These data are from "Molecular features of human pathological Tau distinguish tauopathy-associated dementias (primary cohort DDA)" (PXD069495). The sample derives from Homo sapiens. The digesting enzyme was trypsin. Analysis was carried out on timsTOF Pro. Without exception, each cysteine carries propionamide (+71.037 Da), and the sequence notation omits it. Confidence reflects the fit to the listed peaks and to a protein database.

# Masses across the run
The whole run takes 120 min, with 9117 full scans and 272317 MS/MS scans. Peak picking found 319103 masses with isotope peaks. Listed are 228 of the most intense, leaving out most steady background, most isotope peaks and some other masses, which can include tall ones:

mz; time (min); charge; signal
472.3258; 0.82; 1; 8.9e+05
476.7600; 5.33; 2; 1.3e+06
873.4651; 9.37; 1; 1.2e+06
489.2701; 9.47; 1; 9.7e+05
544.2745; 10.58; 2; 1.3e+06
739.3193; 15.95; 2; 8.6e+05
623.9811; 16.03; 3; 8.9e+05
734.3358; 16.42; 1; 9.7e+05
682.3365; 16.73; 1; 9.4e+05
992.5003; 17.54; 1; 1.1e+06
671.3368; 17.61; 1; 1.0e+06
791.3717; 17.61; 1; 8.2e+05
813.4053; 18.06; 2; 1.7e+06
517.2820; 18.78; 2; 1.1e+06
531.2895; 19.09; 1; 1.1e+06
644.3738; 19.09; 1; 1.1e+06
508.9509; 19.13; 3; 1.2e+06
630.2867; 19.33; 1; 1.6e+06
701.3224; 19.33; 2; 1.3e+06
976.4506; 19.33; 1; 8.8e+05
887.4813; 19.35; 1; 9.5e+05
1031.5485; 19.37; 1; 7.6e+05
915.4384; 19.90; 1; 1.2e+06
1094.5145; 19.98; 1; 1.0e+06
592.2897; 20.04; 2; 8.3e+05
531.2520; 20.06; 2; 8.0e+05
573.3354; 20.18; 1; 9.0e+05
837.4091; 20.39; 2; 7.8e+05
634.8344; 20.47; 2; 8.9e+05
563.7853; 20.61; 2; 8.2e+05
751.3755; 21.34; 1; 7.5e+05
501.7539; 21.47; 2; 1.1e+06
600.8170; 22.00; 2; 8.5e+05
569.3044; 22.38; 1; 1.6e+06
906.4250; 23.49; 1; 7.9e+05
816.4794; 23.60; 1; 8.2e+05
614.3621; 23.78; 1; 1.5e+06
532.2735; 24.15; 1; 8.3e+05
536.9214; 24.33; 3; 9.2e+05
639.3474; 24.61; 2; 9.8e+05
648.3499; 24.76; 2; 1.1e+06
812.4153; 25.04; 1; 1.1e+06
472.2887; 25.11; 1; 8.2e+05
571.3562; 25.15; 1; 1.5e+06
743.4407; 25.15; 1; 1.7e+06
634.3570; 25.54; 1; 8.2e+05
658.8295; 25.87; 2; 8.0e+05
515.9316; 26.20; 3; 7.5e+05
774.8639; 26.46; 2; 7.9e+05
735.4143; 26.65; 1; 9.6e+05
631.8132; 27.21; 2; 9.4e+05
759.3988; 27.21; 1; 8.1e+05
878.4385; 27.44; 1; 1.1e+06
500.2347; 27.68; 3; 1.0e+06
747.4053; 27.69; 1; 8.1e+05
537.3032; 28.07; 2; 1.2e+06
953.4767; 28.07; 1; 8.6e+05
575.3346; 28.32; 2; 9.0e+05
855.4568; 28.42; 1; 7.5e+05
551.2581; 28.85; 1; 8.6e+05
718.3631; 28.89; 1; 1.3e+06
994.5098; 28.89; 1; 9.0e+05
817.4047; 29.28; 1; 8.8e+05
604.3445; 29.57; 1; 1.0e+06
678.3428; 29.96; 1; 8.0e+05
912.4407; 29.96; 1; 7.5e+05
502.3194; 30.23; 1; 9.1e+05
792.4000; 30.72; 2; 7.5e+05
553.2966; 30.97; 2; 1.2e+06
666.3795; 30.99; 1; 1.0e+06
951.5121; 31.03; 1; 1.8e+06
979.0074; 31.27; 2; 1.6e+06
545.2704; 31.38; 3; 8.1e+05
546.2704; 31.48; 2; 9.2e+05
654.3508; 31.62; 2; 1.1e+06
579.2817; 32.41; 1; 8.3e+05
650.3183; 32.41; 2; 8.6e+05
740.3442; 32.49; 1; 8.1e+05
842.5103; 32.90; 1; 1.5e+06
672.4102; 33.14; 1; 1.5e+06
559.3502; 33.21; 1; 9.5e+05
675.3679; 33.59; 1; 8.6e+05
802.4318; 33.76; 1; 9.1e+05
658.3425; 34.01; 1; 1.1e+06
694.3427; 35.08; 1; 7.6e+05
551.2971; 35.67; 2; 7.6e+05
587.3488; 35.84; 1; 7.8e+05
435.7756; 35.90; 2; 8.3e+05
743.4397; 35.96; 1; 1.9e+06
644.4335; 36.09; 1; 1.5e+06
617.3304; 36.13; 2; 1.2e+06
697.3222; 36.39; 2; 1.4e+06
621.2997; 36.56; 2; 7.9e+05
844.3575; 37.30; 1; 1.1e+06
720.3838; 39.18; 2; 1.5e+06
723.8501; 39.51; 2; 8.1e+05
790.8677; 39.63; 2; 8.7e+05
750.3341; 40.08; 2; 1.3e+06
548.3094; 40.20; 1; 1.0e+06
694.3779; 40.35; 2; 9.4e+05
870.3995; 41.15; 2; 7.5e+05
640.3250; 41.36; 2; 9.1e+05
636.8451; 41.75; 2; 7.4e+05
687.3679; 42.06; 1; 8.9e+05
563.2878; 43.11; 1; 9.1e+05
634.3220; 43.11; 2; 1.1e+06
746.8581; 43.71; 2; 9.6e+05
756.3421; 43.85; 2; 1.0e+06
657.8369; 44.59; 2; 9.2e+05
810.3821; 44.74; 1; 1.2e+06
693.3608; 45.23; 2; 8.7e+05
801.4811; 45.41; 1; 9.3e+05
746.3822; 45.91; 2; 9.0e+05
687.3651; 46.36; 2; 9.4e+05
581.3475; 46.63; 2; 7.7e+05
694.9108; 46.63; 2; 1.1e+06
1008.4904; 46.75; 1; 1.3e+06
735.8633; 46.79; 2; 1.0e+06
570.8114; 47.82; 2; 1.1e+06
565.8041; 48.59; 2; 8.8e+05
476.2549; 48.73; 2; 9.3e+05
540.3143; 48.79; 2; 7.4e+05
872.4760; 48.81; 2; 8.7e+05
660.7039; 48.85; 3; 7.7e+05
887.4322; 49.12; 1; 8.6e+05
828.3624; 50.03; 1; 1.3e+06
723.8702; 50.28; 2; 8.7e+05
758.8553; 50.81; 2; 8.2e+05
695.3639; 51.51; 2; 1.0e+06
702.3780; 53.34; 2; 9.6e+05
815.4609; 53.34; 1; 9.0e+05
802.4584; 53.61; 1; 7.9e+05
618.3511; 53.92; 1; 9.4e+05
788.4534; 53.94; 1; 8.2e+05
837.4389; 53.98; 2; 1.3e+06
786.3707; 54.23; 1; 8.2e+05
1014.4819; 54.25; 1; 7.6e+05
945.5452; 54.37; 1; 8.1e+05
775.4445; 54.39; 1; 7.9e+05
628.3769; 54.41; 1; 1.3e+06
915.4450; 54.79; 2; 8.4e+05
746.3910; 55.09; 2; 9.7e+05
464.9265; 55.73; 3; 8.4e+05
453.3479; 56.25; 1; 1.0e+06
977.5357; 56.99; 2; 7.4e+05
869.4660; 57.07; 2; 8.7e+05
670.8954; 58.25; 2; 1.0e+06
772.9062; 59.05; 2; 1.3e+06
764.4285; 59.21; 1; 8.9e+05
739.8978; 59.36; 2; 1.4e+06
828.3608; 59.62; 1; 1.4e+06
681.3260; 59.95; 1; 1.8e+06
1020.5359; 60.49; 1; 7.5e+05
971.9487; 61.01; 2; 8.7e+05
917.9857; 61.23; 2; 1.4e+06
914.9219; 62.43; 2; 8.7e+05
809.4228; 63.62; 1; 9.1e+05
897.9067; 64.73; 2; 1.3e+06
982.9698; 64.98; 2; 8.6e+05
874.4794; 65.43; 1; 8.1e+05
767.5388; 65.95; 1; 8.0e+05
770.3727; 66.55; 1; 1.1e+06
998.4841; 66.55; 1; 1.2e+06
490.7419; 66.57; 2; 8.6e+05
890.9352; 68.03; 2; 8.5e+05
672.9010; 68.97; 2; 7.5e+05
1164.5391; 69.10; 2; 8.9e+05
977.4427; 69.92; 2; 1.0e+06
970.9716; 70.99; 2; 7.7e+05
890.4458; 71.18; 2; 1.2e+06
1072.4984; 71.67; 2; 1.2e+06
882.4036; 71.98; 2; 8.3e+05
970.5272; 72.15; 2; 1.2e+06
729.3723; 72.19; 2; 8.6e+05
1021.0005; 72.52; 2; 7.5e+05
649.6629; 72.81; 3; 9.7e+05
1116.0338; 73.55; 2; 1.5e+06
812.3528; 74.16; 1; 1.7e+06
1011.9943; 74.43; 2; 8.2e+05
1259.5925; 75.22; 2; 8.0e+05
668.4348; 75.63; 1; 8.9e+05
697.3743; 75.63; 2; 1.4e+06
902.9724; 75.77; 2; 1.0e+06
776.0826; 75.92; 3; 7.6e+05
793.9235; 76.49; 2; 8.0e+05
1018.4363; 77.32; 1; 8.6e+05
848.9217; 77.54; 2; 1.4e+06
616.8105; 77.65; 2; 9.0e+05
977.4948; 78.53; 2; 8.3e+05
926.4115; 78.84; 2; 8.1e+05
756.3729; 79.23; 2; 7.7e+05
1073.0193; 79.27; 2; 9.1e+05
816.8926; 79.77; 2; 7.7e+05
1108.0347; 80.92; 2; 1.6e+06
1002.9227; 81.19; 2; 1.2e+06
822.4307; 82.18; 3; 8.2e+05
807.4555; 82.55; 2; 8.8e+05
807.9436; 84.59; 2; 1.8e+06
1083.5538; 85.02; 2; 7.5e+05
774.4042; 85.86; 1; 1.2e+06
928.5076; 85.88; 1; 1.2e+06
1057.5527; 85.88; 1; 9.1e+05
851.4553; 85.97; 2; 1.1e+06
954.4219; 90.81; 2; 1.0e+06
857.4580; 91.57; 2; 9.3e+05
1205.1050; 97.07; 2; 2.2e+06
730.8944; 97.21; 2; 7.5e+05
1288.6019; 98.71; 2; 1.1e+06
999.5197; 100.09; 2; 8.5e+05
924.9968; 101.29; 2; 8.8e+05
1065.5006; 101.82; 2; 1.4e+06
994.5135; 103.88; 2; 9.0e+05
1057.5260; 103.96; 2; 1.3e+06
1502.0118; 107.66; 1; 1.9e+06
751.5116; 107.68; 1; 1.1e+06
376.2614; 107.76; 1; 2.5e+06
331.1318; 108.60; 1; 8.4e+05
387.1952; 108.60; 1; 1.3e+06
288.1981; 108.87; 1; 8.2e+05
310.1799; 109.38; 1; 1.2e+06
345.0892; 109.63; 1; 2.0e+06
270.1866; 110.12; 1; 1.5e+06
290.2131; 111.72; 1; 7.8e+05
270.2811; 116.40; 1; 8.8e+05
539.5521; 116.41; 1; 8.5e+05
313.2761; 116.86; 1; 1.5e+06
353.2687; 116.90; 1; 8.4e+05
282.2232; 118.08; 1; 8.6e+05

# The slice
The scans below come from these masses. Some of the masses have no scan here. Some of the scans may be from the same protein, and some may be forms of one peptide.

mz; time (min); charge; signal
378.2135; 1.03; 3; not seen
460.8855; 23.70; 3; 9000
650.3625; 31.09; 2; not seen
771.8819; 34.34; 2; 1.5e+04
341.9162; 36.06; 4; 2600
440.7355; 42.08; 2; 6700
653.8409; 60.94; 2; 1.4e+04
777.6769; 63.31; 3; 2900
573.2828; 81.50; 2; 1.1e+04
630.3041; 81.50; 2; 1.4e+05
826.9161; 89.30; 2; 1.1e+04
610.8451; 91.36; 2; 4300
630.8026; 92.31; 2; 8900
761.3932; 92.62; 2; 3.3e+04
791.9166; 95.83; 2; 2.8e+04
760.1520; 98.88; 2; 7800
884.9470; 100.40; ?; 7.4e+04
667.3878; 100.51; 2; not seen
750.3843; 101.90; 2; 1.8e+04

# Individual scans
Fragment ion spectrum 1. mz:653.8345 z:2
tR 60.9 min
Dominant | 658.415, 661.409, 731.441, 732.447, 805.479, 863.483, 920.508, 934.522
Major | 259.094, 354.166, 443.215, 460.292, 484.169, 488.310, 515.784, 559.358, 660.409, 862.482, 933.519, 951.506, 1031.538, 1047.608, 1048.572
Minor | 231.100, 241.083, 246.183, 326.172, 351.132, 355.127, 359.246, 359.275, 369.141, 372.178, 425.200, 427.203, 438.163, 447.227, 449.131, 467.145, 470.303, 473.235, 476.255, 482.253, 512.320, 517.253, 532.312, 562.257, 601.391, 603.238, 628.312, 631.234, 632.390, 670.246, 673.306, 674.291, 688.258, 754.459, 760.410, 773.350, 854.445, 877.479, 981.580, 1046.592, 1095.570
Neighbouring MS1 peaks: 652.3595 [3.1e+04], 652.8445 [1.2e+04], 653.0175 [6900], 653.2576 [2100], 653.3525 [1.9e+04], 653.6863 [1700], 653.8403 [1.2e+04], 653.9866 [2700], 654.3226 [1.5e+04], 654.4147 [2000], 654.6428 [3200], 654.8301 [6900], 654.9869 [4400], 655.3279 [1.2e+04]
Fragment matches: 231.10 [a2+], 241.08 [b2-H2O+], 246.18 [y2+], 259.09 [b2+], 369.14 [b3-H2O+], 447.23 [int. FGIE], 470.30 [y4-H2O+], 484.17 [b4-H2O+], 488.31 [y4+], 515.78 [y9-H2O++], 601.39 [y5+], 631.23 [b5-H2O+], 658.42 [y6+], 688.26 [b6-H2O+], 805.48 [y7+], 920.51 [y8+], 1031.54 [y9-NH3+], 1048.57 [y9+]
Call: EEQDFGIEIVK (99%)
From: Protein cereblon (CRBN, Q96SW2)

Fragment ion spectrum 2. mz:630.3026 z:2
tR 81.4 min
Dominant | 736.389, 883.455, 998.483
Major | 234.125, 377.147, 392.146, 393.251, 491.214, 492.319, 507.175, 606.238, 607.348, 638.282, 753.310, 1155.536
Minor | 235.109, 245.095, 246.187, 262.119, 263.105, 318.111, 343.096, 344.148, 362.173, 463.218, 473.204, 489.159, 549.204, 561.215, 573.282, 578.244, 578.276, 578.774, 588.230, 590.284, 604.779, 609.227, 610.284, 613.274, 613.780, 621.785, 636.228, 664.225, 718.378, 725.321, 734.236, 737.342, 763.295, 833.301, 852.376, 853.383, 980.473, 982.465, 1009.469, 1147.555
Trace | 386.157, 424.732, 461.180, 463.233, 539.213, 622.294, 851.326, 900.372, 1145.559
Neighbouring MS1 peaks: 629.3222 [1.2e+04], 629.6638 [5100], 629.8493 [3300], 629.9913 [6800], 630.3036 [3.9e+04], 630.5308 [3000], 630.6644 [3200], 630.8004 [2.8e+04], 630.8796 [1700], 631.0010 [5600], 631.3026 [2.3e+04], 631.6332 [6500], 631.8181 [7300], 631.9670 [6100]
Fragment matches: 234.13 [a2+], 235.11 [int. FD-CO], 245.10 [b2-NH3+], 262.12 [b2+], 263.11 [int. FD], 344.15 [int. EDV], 362.17 [int. DVF], 377.15 [b3+], 392.15 [int. DFE], 393.25 [y3+], 491.21 [int. FEDV], 492.32 [y4+], 507.18 [int. DFED], 539.21 [int. FDFE], 573.28 [y9++], 607.35 [y5+], 621.79 [p-NH3++], 636.23 [b5-NH3+], 718.38 [y6-H2O+], 736.39 [y6+], 883.46 [y7+], 980.47 [y8-H2O+], 998.48 [y8+], 1145.56 [y9+]
Call: NFDFEDVFVK (99%)
From: NADH dehydrogenase [ubiquinone] 1 alpha subcomplex subunit 9, mitochondrial (NDUFA9, Q16795)

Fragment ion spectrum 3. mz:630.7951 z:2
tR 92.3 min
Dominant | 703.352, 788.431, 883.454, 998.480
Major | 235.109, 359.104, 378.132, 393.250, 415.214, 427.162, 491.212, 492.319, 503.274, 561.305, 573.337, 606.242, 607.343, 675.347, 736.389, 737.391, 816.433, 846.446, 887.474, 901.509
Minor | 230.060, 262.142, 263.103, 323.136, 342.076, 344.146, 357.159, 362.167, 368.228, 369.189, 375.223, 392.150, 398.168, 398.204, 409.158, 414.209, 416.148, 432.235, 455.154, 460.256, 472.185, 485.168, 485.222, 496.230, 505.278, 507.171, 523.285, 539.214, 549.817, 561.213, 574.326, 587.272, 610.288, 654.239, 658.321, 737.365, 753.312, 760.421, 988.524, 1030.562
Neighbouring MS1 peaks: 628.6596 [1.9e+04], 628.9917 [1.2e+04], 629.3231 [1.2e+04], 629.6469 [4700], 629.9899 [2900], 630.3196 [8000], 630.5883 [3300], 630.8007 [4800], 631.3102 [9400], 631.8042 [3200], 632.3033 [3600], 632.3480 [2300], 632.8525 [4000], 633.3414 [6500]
Compared with scan 2, this peptide measures about 0.99 Da heavier. Shared peaks include scan 2's y3+, y4+, y5+, y6+, y7+ and y8+. Moved by the same mass: scan 2's b2+ to 263.10, b3+ to 378.13.
Fragment matches: 235.11 [a2+], 263.10 [b2+], 344.15 [int. EDV], 378.13 [b3+], 393.25 [y3+], 491.21 [int. FEDV], 492.32 [y4+], 507.17 [int. DFED], 539.21 [int. FDFE], 607.34 [y5+], 654.24 [b5+], 736.39 [y6+], 883.45 [y7+], 998.48 [y8+]
Call: N(deam)FDFEDVFVK (98%)
From: NADH dehydrogenase [ubiquinone] 1 alpha subcomplex subunit 9, mitochondrial (NDUFA9, Q16795)

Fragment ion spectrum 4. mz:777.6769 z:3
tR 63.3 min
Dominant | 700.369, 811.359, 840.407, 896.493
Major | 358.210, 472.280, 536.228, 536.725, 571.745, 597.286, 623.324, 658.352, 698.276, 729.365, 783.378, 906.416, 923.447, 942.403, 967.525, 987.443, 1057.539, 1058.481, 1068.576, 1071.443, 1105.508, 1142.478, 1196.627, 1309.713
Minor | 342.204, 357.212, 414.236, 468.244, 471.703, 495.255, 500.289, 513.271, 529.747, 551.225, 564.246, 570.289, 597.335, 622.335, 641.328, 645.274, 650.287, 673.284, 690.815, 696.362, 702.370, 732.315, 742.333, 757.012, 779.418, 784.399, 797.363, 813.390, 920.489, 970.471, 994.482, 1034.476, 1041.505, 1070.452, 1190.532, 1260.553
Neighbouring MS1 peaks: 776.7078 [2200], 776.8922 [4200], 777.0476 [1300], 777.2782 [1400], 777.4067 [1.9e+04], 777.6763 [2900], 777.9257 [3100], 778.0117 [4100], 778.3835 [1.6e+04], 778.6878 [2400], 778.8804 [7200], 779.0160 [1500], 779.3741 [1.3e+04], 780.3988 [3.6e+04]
Fragment matches: 471.70 [y9++], 529.75 [b8++], 536.23 [y10++], 536.73 [y10++ iso1], 623.32 [y6+], 650.29 [b5-H2O+], 942.40 [y9+], 987.44 [y16++], 1058.48 [b8+], 1071.44 [y10+], 1260.55 [b9+]
Call: LEDFYRFSW(ox)EDGM(ox)TNGFGK (40%)
From: Isoform 2 of Bromodomain and PHD finger-containing protein 3 (BRPF3, Q9ULD4-2), if the peptide is right

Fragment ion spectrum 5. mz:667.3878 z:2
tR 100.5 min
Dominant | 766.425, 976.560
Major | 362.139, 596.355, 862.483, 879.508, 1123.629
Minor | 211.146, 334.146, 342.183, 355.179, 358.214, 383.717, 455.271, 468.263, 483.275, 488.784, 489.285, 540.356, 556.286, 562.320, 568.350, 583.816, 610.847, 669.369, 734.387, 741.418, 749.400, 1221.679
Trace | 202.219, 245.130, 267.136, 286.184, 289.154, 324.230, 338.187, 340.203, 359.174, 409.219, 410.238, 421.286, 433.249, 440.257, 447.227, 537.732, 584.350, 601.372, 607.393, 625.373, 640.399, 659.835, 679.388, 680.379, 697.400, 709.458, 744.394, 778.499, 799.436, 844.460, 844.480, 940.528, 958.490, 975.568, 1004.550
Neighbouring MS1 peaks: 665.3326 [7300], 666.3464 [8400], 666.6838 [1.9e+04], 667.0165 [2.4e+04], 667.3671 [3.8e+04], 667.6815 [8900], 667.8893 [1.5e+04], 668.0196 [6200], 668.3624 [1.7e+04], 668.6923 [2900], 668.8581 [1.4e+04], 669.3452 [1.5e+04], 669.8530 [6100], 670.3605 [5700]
Fragment matches: 211.15 [b2+], 245.13 [int. PF], 324.23 [int. LPL], 338.19 [y2+], 340.20 [b3-H2O+], 342.18 [int. PFP], 358.21 [b3+], 383.72 [y6++], 409.22 [y3+], 440.26 [y7++], 455.27 [b4+], 488.78 [y8++], 489.29 [y8++ iso1], 540.36 [a5+], 556.29 [y4+], 562.32 [y9++], 568.35 [b5+], 610.85 [y10++], 669.37 [y5+], 749.40 [y6-NH3+], 766.43 [y6+], 778.50 [b7+], 862.48 [y7-NH3+], 879.51 [y7+], 976.56 [y8+], 1123.63 [y9+]
Call: LPFPLPLFAYR (99%)
From: NADH dehydrogenase [ubiquinone] 1 alpha subcomplex subunit 9, mitochondrial (NDUFA9, Q16795)

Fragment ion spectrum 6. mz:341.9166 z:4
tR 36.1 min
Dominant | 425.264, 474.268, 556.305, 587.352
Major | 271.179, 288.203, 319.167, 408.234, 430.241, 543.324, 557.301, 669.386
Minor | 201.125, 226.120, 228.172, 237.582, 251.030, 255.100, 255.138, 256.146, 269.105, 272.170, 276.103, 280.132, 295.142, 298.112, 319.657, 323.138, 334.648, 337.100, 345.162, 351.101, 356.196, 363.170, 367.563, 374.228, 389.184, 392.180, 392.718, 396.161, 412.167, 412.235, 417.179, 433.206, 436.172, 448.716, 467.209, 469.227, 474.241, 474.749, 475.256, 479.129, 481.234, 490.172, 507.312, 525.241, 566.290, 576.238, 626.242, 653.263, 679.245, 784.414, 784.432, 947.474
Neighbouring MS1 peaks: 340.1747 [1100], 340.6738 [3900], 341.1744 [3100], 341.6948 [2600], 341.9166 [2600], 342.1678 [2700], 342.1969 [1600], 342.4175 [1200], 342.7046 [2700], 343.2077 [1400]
Fragment matches: 271.18 [y2-NH3+], 288.20 [y2+], 392.18 [int. YDI], 392.72 [y6++], 408.23 [y3-NH3+], 425.26 [y3+], 474.24 [y7++], 556.31 [y4+], 669.39 [y5+], 679.25 [b5-NH3+], 784.41 [y6+], 947.47 [y7+]
Call: CDKYDIMHLR (99%)
From: NADH dehydrogenase [ubiquinone] 1 alpha subcomplex subunit 9, mitochondrial (NDUFA9, Q16795)

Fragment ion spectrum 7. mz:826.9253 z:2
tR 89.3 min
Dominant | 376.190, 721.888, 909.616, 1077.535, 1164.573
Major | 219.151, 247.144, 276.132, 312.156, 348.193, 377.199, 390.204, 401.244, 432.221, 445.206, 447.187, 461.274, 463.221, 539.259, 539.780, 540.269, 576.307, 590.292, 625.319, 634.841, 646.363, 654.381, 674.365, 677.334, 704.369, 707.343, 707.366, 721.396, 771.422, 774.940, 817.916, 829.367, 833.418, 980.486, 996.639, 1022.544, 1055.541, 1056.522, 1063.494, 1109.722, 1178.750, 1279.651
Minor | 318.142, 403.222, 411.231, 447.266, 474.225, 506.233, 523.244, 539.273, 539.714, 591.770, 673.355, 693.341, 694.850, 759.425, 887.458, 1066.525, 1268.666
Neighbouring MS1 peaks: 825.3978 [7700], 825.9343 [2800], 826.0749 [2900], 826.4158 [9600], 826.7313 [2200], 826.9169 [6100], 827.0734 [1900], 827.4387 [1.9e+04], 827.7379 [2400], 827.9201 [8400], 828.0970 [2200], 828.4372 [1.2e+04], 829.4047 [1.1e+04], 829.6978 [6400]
Fragment matches: 219.15 [a2+], 247.14 [b2+], 348.19 [a3+], 376.19 [b3+], 390.20 [int. FEI], 539.27 [y8++], 576.31 [b5+], 590.29 [y4-NH3+], 673.36 [b6+], 694.85 [y11-H2O++], 704.37 [y5+], 817.92 [p-H2O++], 833.42 [y6+], 980.49 [y7+], 1077.54 [y8+], 1164.57 [y9+]
Call: VFEISPFEPW(diox)ITR (85%)
From: NADH dehydrogenase [ubiquinone] 1 alpha subcomplex subunit 9, mitochondrial (NDUFA9, Q16795)

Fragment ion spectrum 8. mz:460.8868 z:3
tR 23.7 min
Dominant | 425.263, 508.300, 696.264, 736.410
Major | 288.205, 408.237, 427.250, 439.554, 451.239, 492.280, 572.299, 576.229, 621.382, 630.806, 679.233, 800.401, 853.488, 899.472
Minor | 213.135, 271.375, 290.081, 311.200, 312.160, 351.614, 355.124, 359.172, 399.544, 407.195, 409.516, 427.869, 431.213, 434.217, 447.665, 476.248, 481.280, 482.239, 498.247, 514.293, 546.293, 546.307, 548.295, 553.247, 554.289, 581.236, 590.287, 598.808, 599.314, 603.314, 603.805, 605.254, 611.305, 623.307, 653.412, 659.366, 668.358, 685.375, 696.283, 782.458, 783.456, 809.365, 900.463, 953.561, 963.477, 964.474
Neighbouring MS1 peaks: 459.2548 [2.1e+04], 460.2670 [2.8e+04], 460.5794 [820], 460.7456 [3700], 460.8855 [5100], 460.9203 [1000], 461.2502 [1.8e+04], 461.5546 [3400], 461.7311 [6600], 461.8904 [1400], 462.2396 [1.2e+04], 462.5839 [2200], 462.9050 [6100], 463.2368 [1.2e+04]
Relative to scan 6, this peptide measures about 16.00 Da heavier. The peaks in common include that scan's y2+ and y3+. Moved by the same mass, divided by the ion's charge: that scan's y4+ to 572.30, y5+ to 685.38, y6+ to 800.40, y7+ to 963.48, y7++ to 482.24.
Fragment matches: 213.14 [y3++], 288.21 [y2+], 290.08 [b2+], 407.20 [int. DKY], 408.24 [y3-NH3+], 425.26 [y3+], 439.55 [p-CH4SO+++], 482.24 [y7++], 508.30 [y4-CH4SO+], 514.29 [y8-CH4SO++], 546.29 [y8++], 553.25 [a4+], 554.29 [y4-H2O+], 572.30 [y4+], 581.24 [b4+], 603.81 [y9++], 621.38 [y5-CH4SO+], 668.36 [y5-NH3+], 679.23 [b5-NH3+], 685.38 [y5+], 696.26 [b5+], 736.41 [y6-CH4SO+], 800.40 [y6+], 809.37 [b6+], 899.47 [y7-CH4SO+], 963.48 [y7+]
Call: CDKYDIM(ox)HLR (99%)
From: NADH dehydrogenase [ubiquinone] 1 alpha subcomplex subunit 9, mitochondrial (NDUFA9, Q16795)

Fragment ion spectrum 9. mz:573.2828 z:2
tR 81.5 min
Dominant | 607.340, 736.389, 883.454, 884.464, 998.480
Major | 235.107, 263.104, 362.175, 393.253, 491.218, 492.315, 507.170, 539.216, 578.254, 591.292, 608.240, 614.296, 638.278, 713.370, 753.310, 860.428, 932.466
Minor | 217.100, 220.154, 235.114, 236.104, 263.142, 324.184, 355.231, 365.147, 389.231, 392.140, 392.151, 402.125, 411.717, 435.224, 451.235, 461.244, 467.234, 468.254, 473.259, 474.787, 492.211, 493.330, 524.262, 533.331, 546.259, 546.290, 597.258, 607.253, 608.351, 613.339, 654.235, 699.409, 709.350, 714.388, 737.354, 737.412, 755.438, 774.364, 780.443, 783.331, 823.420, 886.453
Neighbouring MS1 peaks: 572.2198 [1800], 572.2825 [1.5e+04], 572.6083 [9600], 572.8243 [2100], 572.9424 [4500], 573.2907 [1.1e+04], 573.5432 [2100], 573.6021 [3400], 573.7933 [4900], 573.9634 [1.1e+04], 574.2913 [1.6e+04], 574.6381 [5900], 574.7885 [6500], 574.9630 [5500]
Relative to scan 2, this peptide measures about 114.04 Da lighter. The peaks in common include that scan's y3+, y4+, y5+, y6+, y7+ and y8+. Shifted by that mass: scan 2's b3+ to 263.10 (b2+ here).
Fragment matches: 235.11 [a2+], 263.10 [b2+], 393.25 [y3+], 492.32 [y4+], 507.17 [int. DFED], 539.22 [b4+], 607.34 [y5+], 654.24 [b5+], 736.39 [y6+], 753.31 [b6+], 883.45 [y7+], 884.46 [y7+ iso1], 998.48 [y8+]
Call: FDFEDVFVK (99%)
From: NADH dehydrogenase [ubiquinone] 1 alpha subcomplex subunit 9, mitochondrial (NDUFA9, Q16795)

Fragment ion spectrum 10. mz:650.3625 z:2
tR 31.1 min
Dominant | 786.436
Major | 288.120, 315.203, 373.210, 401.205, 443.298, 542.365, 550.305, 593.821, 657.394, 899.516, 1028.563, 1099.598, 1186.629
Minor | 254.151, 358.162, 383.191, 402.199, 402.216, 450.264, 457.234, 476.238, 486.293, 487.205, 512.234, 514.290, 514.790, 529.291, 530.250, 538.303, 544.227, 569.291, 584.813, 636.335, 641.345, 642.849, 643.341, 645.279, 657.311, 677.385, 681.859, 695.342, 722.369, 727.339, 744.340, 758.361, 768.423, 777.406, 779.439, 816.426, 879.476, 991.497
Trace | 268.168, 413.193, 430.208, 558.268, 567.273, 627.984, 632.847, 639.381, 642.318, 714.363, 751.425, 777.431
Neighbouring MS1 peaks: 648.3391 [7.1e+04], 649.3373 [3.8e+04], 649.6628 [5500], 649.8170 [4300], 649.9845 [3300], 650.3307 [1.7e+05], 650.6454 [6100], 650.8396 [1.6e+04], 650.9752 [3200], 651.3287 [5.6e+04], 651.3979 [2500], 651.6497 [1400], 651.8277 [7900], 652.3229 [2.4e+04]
Fragment matches: 254.15 [b3-H2O+], 288.12 [int. SAE], 315.20 [y3+], 358.16 [int. IED], 373.21 [a4+], 383.19 [b4-H2O+], 401.21 [b4+], 443.30 [y4+], 450.26 [y8++], 486.29 [a5+], 487.21 [int. EIED], 514.29 [b5+], 514.79 [y9++], 542.37 [y5+], 550.31 [y10++], 584.81 [y11-H2O++], 593.82 [y11++], 639.38 [y6-H2O+], 643.34 [b6+], 657.39 [y6+], 758.36 [b7+], 768.42 [y7-H2O+], 786.44 [y7+], 899.52 [y8+], 1028.56 [y9+], 1099.60 [y10+], 1186.63 [y11+]
Call: LSAEIEDVKPAK (99%)
From: NADH dehydrogenase [ubiquinone] 1 alpha subcomplex subunit 9, mitochondrial (NDUFA9, Q16795)

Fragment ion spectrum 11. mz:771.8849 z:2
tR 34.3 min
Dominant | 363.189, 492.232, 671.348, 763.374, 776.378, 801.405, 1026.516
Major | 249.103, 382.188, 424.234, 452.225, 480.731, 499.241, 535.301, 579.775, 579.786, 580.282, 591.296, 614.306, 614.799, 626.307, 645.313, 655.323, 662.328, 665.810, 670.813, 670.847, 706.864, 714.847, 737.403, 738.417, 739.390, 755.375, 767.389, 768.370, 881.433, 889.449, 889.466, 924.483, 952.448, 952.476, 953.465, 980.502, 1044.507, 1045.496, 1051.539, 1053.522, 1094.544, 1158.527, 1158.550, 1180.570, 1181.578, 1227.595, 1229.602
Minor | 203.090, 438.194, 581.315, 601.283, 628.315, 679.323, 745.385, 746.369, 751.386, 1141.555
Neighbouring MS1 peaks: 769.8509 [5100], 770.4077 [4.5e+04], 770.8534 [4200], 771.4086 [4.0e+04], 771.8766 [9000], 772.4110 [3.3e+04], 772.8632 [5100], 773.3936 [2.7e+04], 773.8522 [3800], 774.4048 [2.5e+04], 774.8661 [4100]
Fragment matches: 363.19 [y3+], 452.23 [int. LSNH], 492.23 [y4+], 499.24 [b5-H2O+], 591.30 [y5+], 614.31 [y11++], 645.31 [y6-NH3+], 662.33 [y6+], 670.85 [y12++], 739.39 [a7+], 763.37 [p-NH3++], 767.39 [b7+], 776.38 [y7+], 881.43 [b8+], 889.47 [y8+], 952.48 [b9+], 1026.52 [y9+], 1051.54 [b10+], 1180.57 [b11+], 1181.58 [b11+ iso1], 1227.60 [y11+]
Call: MALSNHLNAVESEK (99%)
From: Kinesin light chain 1 (KLC1, Q07866)

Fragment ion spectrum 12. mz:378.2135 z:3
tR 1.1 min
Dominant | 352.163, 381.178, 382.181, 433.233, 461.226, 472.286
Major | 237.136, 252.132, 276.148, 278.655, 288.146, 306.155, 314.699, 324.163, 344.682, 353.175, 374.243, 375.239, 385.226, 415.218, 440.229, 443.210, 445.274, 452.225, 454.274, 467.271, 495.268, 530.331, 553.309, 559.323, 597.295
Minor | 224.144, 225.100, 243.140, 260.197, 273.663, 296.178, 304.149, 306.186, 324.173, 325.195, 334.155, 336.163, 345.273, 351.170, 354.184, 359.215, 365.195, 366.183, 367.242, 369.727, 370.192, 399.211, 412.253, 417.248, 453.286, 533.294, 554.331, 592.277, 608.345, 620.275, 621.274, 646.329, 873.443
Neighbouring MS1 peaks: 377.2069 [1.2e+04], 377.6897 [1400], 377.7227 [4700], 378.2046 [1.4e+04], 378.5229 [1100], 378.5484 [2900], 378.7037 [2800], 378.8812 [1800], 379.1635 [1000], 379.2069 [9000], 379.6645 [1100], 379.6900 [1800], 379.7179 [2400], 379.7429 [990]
Fragment matches: 237.14 [b2+], 260.20 [y2+], 278.66 [b5-H2O++], 296.18 [a3+], 306.16 [b3-H2O+], 324.16 [b3+], 336.16 [b6-NH3++], 344.68 [b6++], 365.20 [int. HLN], 374.24 [y3+], 433.23 [a4+], 443.21 [b4-H2O+], 445.27 [y4+], 452.23 [int. SHLN], 461.23 [b4+], 559.32 [y5+], 873.44 [b8+]
Call: HVSHLNANIK (99%)
From: NADH dehydrogenase [ubiquinone] 1 alpha subcomplex subunit 9, mitochondrial (NDUFA9, Q16795)

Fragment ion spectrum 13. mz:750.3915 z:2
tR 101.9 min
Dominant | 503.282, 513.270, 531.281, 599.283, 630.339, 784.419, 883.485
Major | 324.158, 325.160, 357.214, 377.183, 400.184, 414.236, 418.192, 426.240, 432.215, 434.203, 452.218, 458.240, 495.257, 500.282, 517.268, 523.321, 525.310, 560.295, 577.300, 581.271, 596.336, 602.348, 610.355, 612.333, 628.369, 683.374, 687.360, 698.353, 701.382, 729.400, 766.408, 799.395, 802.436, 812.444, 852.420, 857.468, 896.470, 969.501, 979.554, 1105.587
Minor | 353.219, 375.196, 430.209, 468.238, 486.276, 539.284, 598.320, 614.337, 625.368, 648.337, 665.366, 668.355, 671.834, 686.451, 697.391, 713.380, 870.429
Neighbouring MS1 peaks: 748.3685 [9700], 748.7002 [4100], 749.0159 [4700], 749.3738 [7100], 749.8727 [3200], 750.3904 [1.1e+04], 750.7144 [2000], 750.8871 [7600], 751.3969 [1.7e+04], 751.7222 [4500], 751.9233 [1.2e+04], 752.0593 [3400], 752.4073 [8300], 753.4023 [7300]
Fragment matches: 324.16 [y3+], 357.21 [int. VSGI], 377.18 [y4-H2O+], 400.18 [b5-H2O+], 418.19 [b5+], 434.20 [y5-H2O+], 452.22 [y5+], 503.28 [a6+], 513.27 [b6-H2O+], 531.28 [b6+], 581.27 [y6-H2O+], 599.28 [y6+], 602.35 [a7+], 612.33 [b7-H2O+], 630.34 [b7+], 683.37 [b8-H2O+], 698.35 [y7+], 701.38 [b8+], 784.42 [b9-H2O+], 799.40 [y8+], 802.44 [b9+], 852.42 [y9-H2O+], 870.43 [y9+], 883.49 [b10-H2O+], 969.50 [y10+], 1105.59 [b12+]
Call: SSVSGIVATVFGATGF (99%)
From: NADH dehydrogenase [ubiquinone] 1 alpha subcomplex subunit 9, mitochondrial (NDUFA9, Q16795)

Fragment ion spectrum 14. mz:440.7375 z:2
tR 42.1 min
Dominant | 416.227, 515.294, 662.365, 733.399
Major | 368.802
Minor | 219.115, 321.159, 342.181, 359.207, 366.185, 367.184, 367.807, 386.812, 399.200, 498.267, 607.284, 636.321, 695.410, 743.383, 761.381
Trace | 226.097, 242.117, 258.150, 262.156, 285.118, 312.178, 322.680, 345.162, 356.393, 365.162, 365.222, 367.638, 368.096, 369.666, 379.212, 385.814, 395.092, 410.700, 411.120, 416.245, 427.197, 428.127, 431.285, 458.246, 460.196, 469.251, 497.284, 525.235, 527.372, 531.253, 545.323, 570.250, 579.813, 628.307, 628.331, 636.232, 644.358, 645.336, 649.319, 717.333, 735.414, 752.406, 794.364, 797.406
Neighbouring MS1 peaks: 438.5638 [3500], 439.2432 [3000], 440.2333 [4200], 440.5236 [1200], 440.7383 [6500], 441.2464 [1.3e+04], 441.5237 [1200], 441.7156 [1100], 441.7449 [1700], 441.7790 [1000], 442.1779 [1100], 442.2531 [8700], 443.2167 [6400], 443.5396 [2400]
Fragment matches: 219.12 [b2+], 242.12 [int. GPS], 258.15 [y5++], 262.16 [y2+], 322.68 [y6-H2O++], 342.18 [y3-NH3+], 359.21 [y3+], 366.19 [b3+], 399.20 [y4-NH3+], 416.23 [y4+], 497.28 [y5-H2O+], 498.27 [y5-NH3+], 515.29 [y5+], 644.36 [y6-H2O+], 645.34 [y6-NH3+], 662.37 [y6+], 733.40 [y7+]
Call: FAFVGPSR (99%)
From: NADH dehydrogenase [ubiquinone] 1 alpha subcomplex subunit 9, mitochondrial (NDUFA9, Q16795)

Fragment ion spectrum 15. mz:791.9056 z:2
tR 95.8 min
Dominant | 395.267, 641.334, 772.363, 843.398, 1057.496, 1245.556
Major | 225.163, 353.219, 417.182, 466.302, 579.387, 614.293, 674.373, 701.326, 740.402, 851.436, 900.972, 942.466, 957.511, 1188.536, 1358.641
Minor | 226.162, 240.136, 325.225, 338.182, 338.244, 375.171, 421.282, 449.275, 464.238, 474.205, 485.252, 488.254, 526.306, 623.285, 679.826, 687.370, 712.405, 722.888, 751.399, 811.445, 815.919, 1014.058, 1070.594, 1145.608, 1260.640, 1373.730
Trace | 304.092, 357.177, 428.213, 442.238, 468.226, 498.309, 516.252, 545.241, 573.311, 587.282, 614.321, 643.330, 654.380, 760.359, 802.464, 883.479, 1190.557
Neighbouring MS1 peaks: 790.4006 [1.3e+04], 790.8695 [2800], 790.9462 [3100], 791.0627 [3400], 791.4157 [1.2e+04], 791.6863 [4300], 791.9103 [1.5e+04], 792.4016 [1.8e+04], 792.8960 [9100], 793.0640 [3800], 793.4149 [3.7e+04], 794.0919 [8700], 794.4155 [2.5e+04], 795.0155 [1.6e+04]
Fragment matches: 225.16 [b2+], 338.18 [y2+], 338.24 [b3+], 357.18 [int. DVAA], 395.27 [b4+], 417.18 [int. IGMD], 468.23 [y3-NH3+], 485.25 [y3+], 498.31 [a5+], 526.31 [b5+], 614.29 [y4+], 623.29 [y11++], 641.33 [b6+], 679.83 [y12++], 701.33 [y5+], 712.41 [a7+], 740.40 [b7+], 772.36 [y6+], 811.45 [b8+], 843.40 [y7+], 942.47 [y8+], 1057.50 [y9+], 1188.54 [y10+], 1245.56 [y11+], 1358.64 [y12+]
Call: (+26)-VVIGMDVAASEFYR (90%)
From: Beta-enolase (ENO3, P13929)

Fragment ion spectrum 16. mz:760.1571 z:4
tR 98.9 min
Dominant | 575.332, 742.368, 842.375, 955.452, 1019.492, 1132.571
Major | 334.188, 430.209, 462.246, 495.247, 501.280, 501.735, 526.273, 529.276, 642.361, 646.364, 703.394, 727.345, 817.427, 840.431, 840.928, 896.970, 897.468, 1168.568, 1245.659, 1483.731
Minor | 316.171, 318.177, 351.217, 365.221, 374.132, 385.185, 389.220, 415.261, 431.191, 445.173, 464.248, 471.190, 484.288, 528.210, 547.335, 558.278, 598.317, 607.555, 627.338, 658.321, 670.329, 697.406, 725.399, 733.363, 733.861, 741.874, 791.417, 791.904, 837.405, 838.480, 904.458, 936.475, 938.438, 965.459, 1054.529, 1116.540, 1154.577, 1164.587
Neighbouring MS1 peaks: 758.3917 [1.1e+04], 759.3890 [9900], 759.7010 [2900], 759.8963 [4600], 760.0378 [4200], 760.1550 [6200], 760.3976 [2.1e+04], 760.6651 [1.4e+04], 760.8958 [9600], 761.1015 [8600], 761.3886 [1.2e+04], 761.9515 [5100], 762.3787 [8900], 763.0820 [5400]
Fragment matches: 318.18 [y3+], 389.22 [y4+], 501.74 [b10-H2O++], 526.27 [y5+], 558.28 [b11-H2O++], 670.33 [y7+], 727.35 [y8+], 733.36 [y15-NH3++], 733.86 [y15-NH3++ iso1], 741.87 [y15++], 791.42 [y16++], 936.48 [y10-H2O+], 1116.54 [b11-NH3+]
Call: HIADLAGNP(ox)DLILPVPAFNVINGGSHAGNK (20%); alternatively HIADLAGNPDLILP(ox)VPAFNVINGGSHAGNK (10%)
These differ only in where the modification sits.
From: Beta-enolase (ENO3, P13929), if the peptide is right

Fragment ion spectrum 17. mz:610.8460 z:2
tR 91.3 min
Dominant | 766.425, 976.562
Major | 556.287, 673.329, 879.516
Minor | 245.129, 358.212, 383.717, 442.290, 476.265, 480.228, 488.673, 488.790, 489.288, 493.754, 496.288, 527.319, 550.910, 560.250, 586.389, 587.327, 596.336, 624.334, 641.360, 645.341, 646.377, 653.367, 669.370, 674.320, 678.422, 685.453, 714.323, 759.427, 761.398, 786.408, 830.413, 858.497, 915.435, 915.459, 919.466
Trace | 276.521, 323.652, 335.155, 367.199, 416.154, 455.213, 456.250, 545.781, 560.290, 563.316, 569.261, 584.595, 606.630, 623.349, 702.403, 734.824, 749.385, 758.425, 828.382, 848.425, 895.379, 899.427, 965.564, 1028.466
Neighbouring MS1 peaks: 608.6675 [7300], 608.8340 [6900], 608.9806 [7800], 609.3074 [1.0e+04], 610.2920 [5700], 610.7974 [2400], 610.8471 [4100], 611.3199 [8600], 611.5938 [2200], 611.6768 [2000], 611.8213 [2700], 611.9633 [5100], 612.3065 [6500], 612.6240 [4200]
Against scan 5, the neutral mass is about 113.08 Da lighter. Recurring here: that scan's y4+, y5+, y6+, y6++, y7+, y8+ and y8++. Shifted by that mass: that scan's b3+ to 245.13 (b2+ here).
Fragment matches: 245.13 [b2+], 358.21 [int. FPL], 383.72 [y6++], 488.79 [y8++], 489.29 [y8++ iso1], 556.29 [y4+], 669.37 [y5+], 766.43 [y6+], 879.52 [y7+], 976.56 [y8+]
Call: PFPLPLFAYR (99%)
From: NADH dehydrogenase [ubiquinone] 1 alpha subcomplex subunit 9, mitochondrial (NDUFA9, Q16795)

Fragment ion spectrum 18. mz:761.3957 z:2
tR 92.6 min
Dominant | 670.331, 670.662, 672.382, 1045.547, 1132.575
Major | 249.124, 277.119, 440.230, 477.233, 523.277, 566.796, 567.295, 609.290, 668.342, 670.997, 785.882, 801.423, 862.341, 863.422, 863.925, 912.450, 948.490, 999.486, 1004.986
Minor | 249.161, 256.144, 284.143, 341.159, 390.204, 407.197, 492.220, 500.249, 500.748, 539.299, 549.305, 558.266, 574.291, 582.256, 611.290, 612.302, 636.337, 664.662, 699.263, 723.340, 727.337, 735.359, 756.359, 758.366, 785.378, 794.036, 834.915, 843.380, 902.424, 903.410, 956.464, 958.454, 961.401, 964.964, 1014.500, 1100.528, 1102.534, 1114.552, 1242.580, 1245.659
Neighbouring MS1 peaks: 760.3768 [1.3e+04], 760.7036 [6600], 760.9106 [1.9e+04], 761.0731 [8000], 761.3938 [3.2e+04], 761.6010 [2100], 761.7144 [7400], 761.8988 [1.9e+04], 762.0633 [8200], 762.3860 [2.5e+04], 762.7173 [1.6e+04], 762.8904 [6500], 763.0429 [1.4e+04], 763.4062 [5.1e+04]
Fragment matches: 249.12 [a2+], 277.12 [b2+], 390.20 [b3+], 477.23 [b4+], 523.28 [y8++], 566.80 [y9++], 567.30 [y9++ iso1], 574.29 [b5+], 672.38 [y5+], 801.42 [y6+], 948.49 [y7+], 1045.55 [y8+], 1114.55 [y9-H2O+], 1132.58 [y9+], 1245.66 [y10+]
Call: FEISPFEPWITR (99%)
From: NADH dehydrogenase [ubiquinone] 1 alpha subcomplex subunit 9, mitochondrial (NDUFA9, Q16795)

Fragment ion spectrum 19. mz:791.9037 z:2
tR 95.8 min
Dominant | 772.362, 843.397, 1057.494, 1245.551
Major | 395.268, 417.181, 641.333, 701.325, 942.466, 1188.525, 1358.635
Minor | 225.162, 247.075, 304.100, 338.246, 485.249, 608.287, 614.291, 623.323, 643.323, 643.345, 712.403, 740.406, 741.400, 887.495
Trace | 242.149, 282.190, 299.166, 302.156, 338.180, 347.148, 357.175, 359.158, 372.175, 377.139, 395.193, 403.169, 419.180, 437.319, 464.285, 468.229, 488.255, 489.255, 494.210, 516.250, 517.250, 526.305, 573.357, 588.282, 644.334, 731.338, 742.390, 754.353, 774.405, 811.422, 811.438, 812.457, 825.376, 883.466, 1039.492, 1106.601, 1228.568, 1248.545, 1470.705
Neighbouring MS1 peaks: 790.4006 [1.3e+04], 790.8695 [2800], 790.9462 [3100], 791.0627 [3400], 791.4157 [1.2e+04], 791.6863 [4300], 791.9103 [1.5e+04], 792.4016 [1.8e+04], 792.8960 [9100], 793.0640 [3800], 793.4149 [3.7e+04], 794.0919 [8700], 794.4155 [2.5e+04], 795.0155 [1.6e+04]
Same precursor as scan 15 and at about the same time. Shared peaks include that scan's y5+, y6+, y7+, y8+, y9+, y10+, y11+ and y12+.
Fragment matches: 225.16 [b2+], 242.15 [int. VAA], 247.08 [int. MD], 338.18 [y2+], 338.25 [b3+], 357.18 [int. DVAA], 359.16 [int. AASE], 395.27 [b4+], 417.18 [int. IGMD], 468.23 [y3-NH3+], 485.25 [y3+], 526.31 [b5+], 614.29 [y4+], 623.32 [b6-H2O+], 641.33 [b6+], 701.33 [y5+], 712.40 [a7+], 740.41 [b7+], 754.35 [y6-H2O+], 772.36 [y6+], 811.44 [b8+], 825.38 [y7-H2O+], 843.40 [y7+], 942.47 [y8+], 1039.49 [y9-H2O+], 1057.49 [y9+], 1188.53 [y10+], 1245.55 [y11+], 1358.64 [y12+]
Call: (+26)-VVIGMDVAASEFYR (90%)
From: Beta-enolase (ENO3, P13929)

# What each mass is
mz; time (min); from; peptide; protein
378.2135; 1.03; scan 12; HVSHLNANIK; NDUFA9
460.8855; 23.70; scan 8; CDKYDIM(ox)HLR; NDUFA9
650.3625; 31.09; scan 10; LSAEIEDVKPAK; NDUFA9
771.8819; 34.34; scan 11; MALSNHLNAVESEK; KLC1
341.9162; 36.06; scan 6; CDKYDIMHLR; NDUFA9
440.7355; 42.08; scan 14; FAFVGPSR; NDUFA9
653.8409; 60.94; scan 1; EEQDFGIEIVK; CRBN
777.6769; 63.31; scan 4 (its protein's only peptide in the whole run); LEDFYRFSW(ox)EDGM(ox)TNGFGK (only a guess); BRPF3, if the peptide is right (rests on one peptide)
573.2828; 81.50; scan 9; FDFEDVFVK; NDUFA9
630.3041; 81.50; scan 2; NFDFEDVFVK; NDUFA9
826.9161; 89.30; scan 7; VFEISPFEPW(diox)ITR; NDUFA9
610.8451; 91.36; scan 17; PFPLPLFAYR; NDUFA9
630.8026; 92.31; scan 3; N(deam)FDFEDVFVK; NDUFA9
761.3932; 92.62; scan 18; FEISPFEPWITR; NDUFA9
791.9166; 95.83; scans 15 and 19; (+26)-VVIGMDVAASEFYR; ENO3
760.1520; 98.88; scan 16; HIADLAGNP(ox)DLILPVPAFNVINGGSHAGNK (only a guess); ENO3, if the peptide is right
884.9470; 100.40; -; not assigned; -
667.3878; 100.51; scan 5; LPFPLPLFAYR; NDUFA9
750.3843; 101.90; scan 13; SSVSGIVATVFGATGF; NDUFA9

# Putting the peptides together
- Scans 2, 3, 5, 6, 7, 8, 9, 10, 12, 13, 14, 17 and 18: 11 peptides of NADH dehydrogenase [ubiquinone] 1 alpha subcomplex subunit 9, mitochondrial (NDUFA9, Q16795). These scans cover residues 49-64, 86-95, 138-147, 166-175, 263-270, 289-299, 304-316 and 362-373 of its 377 residues.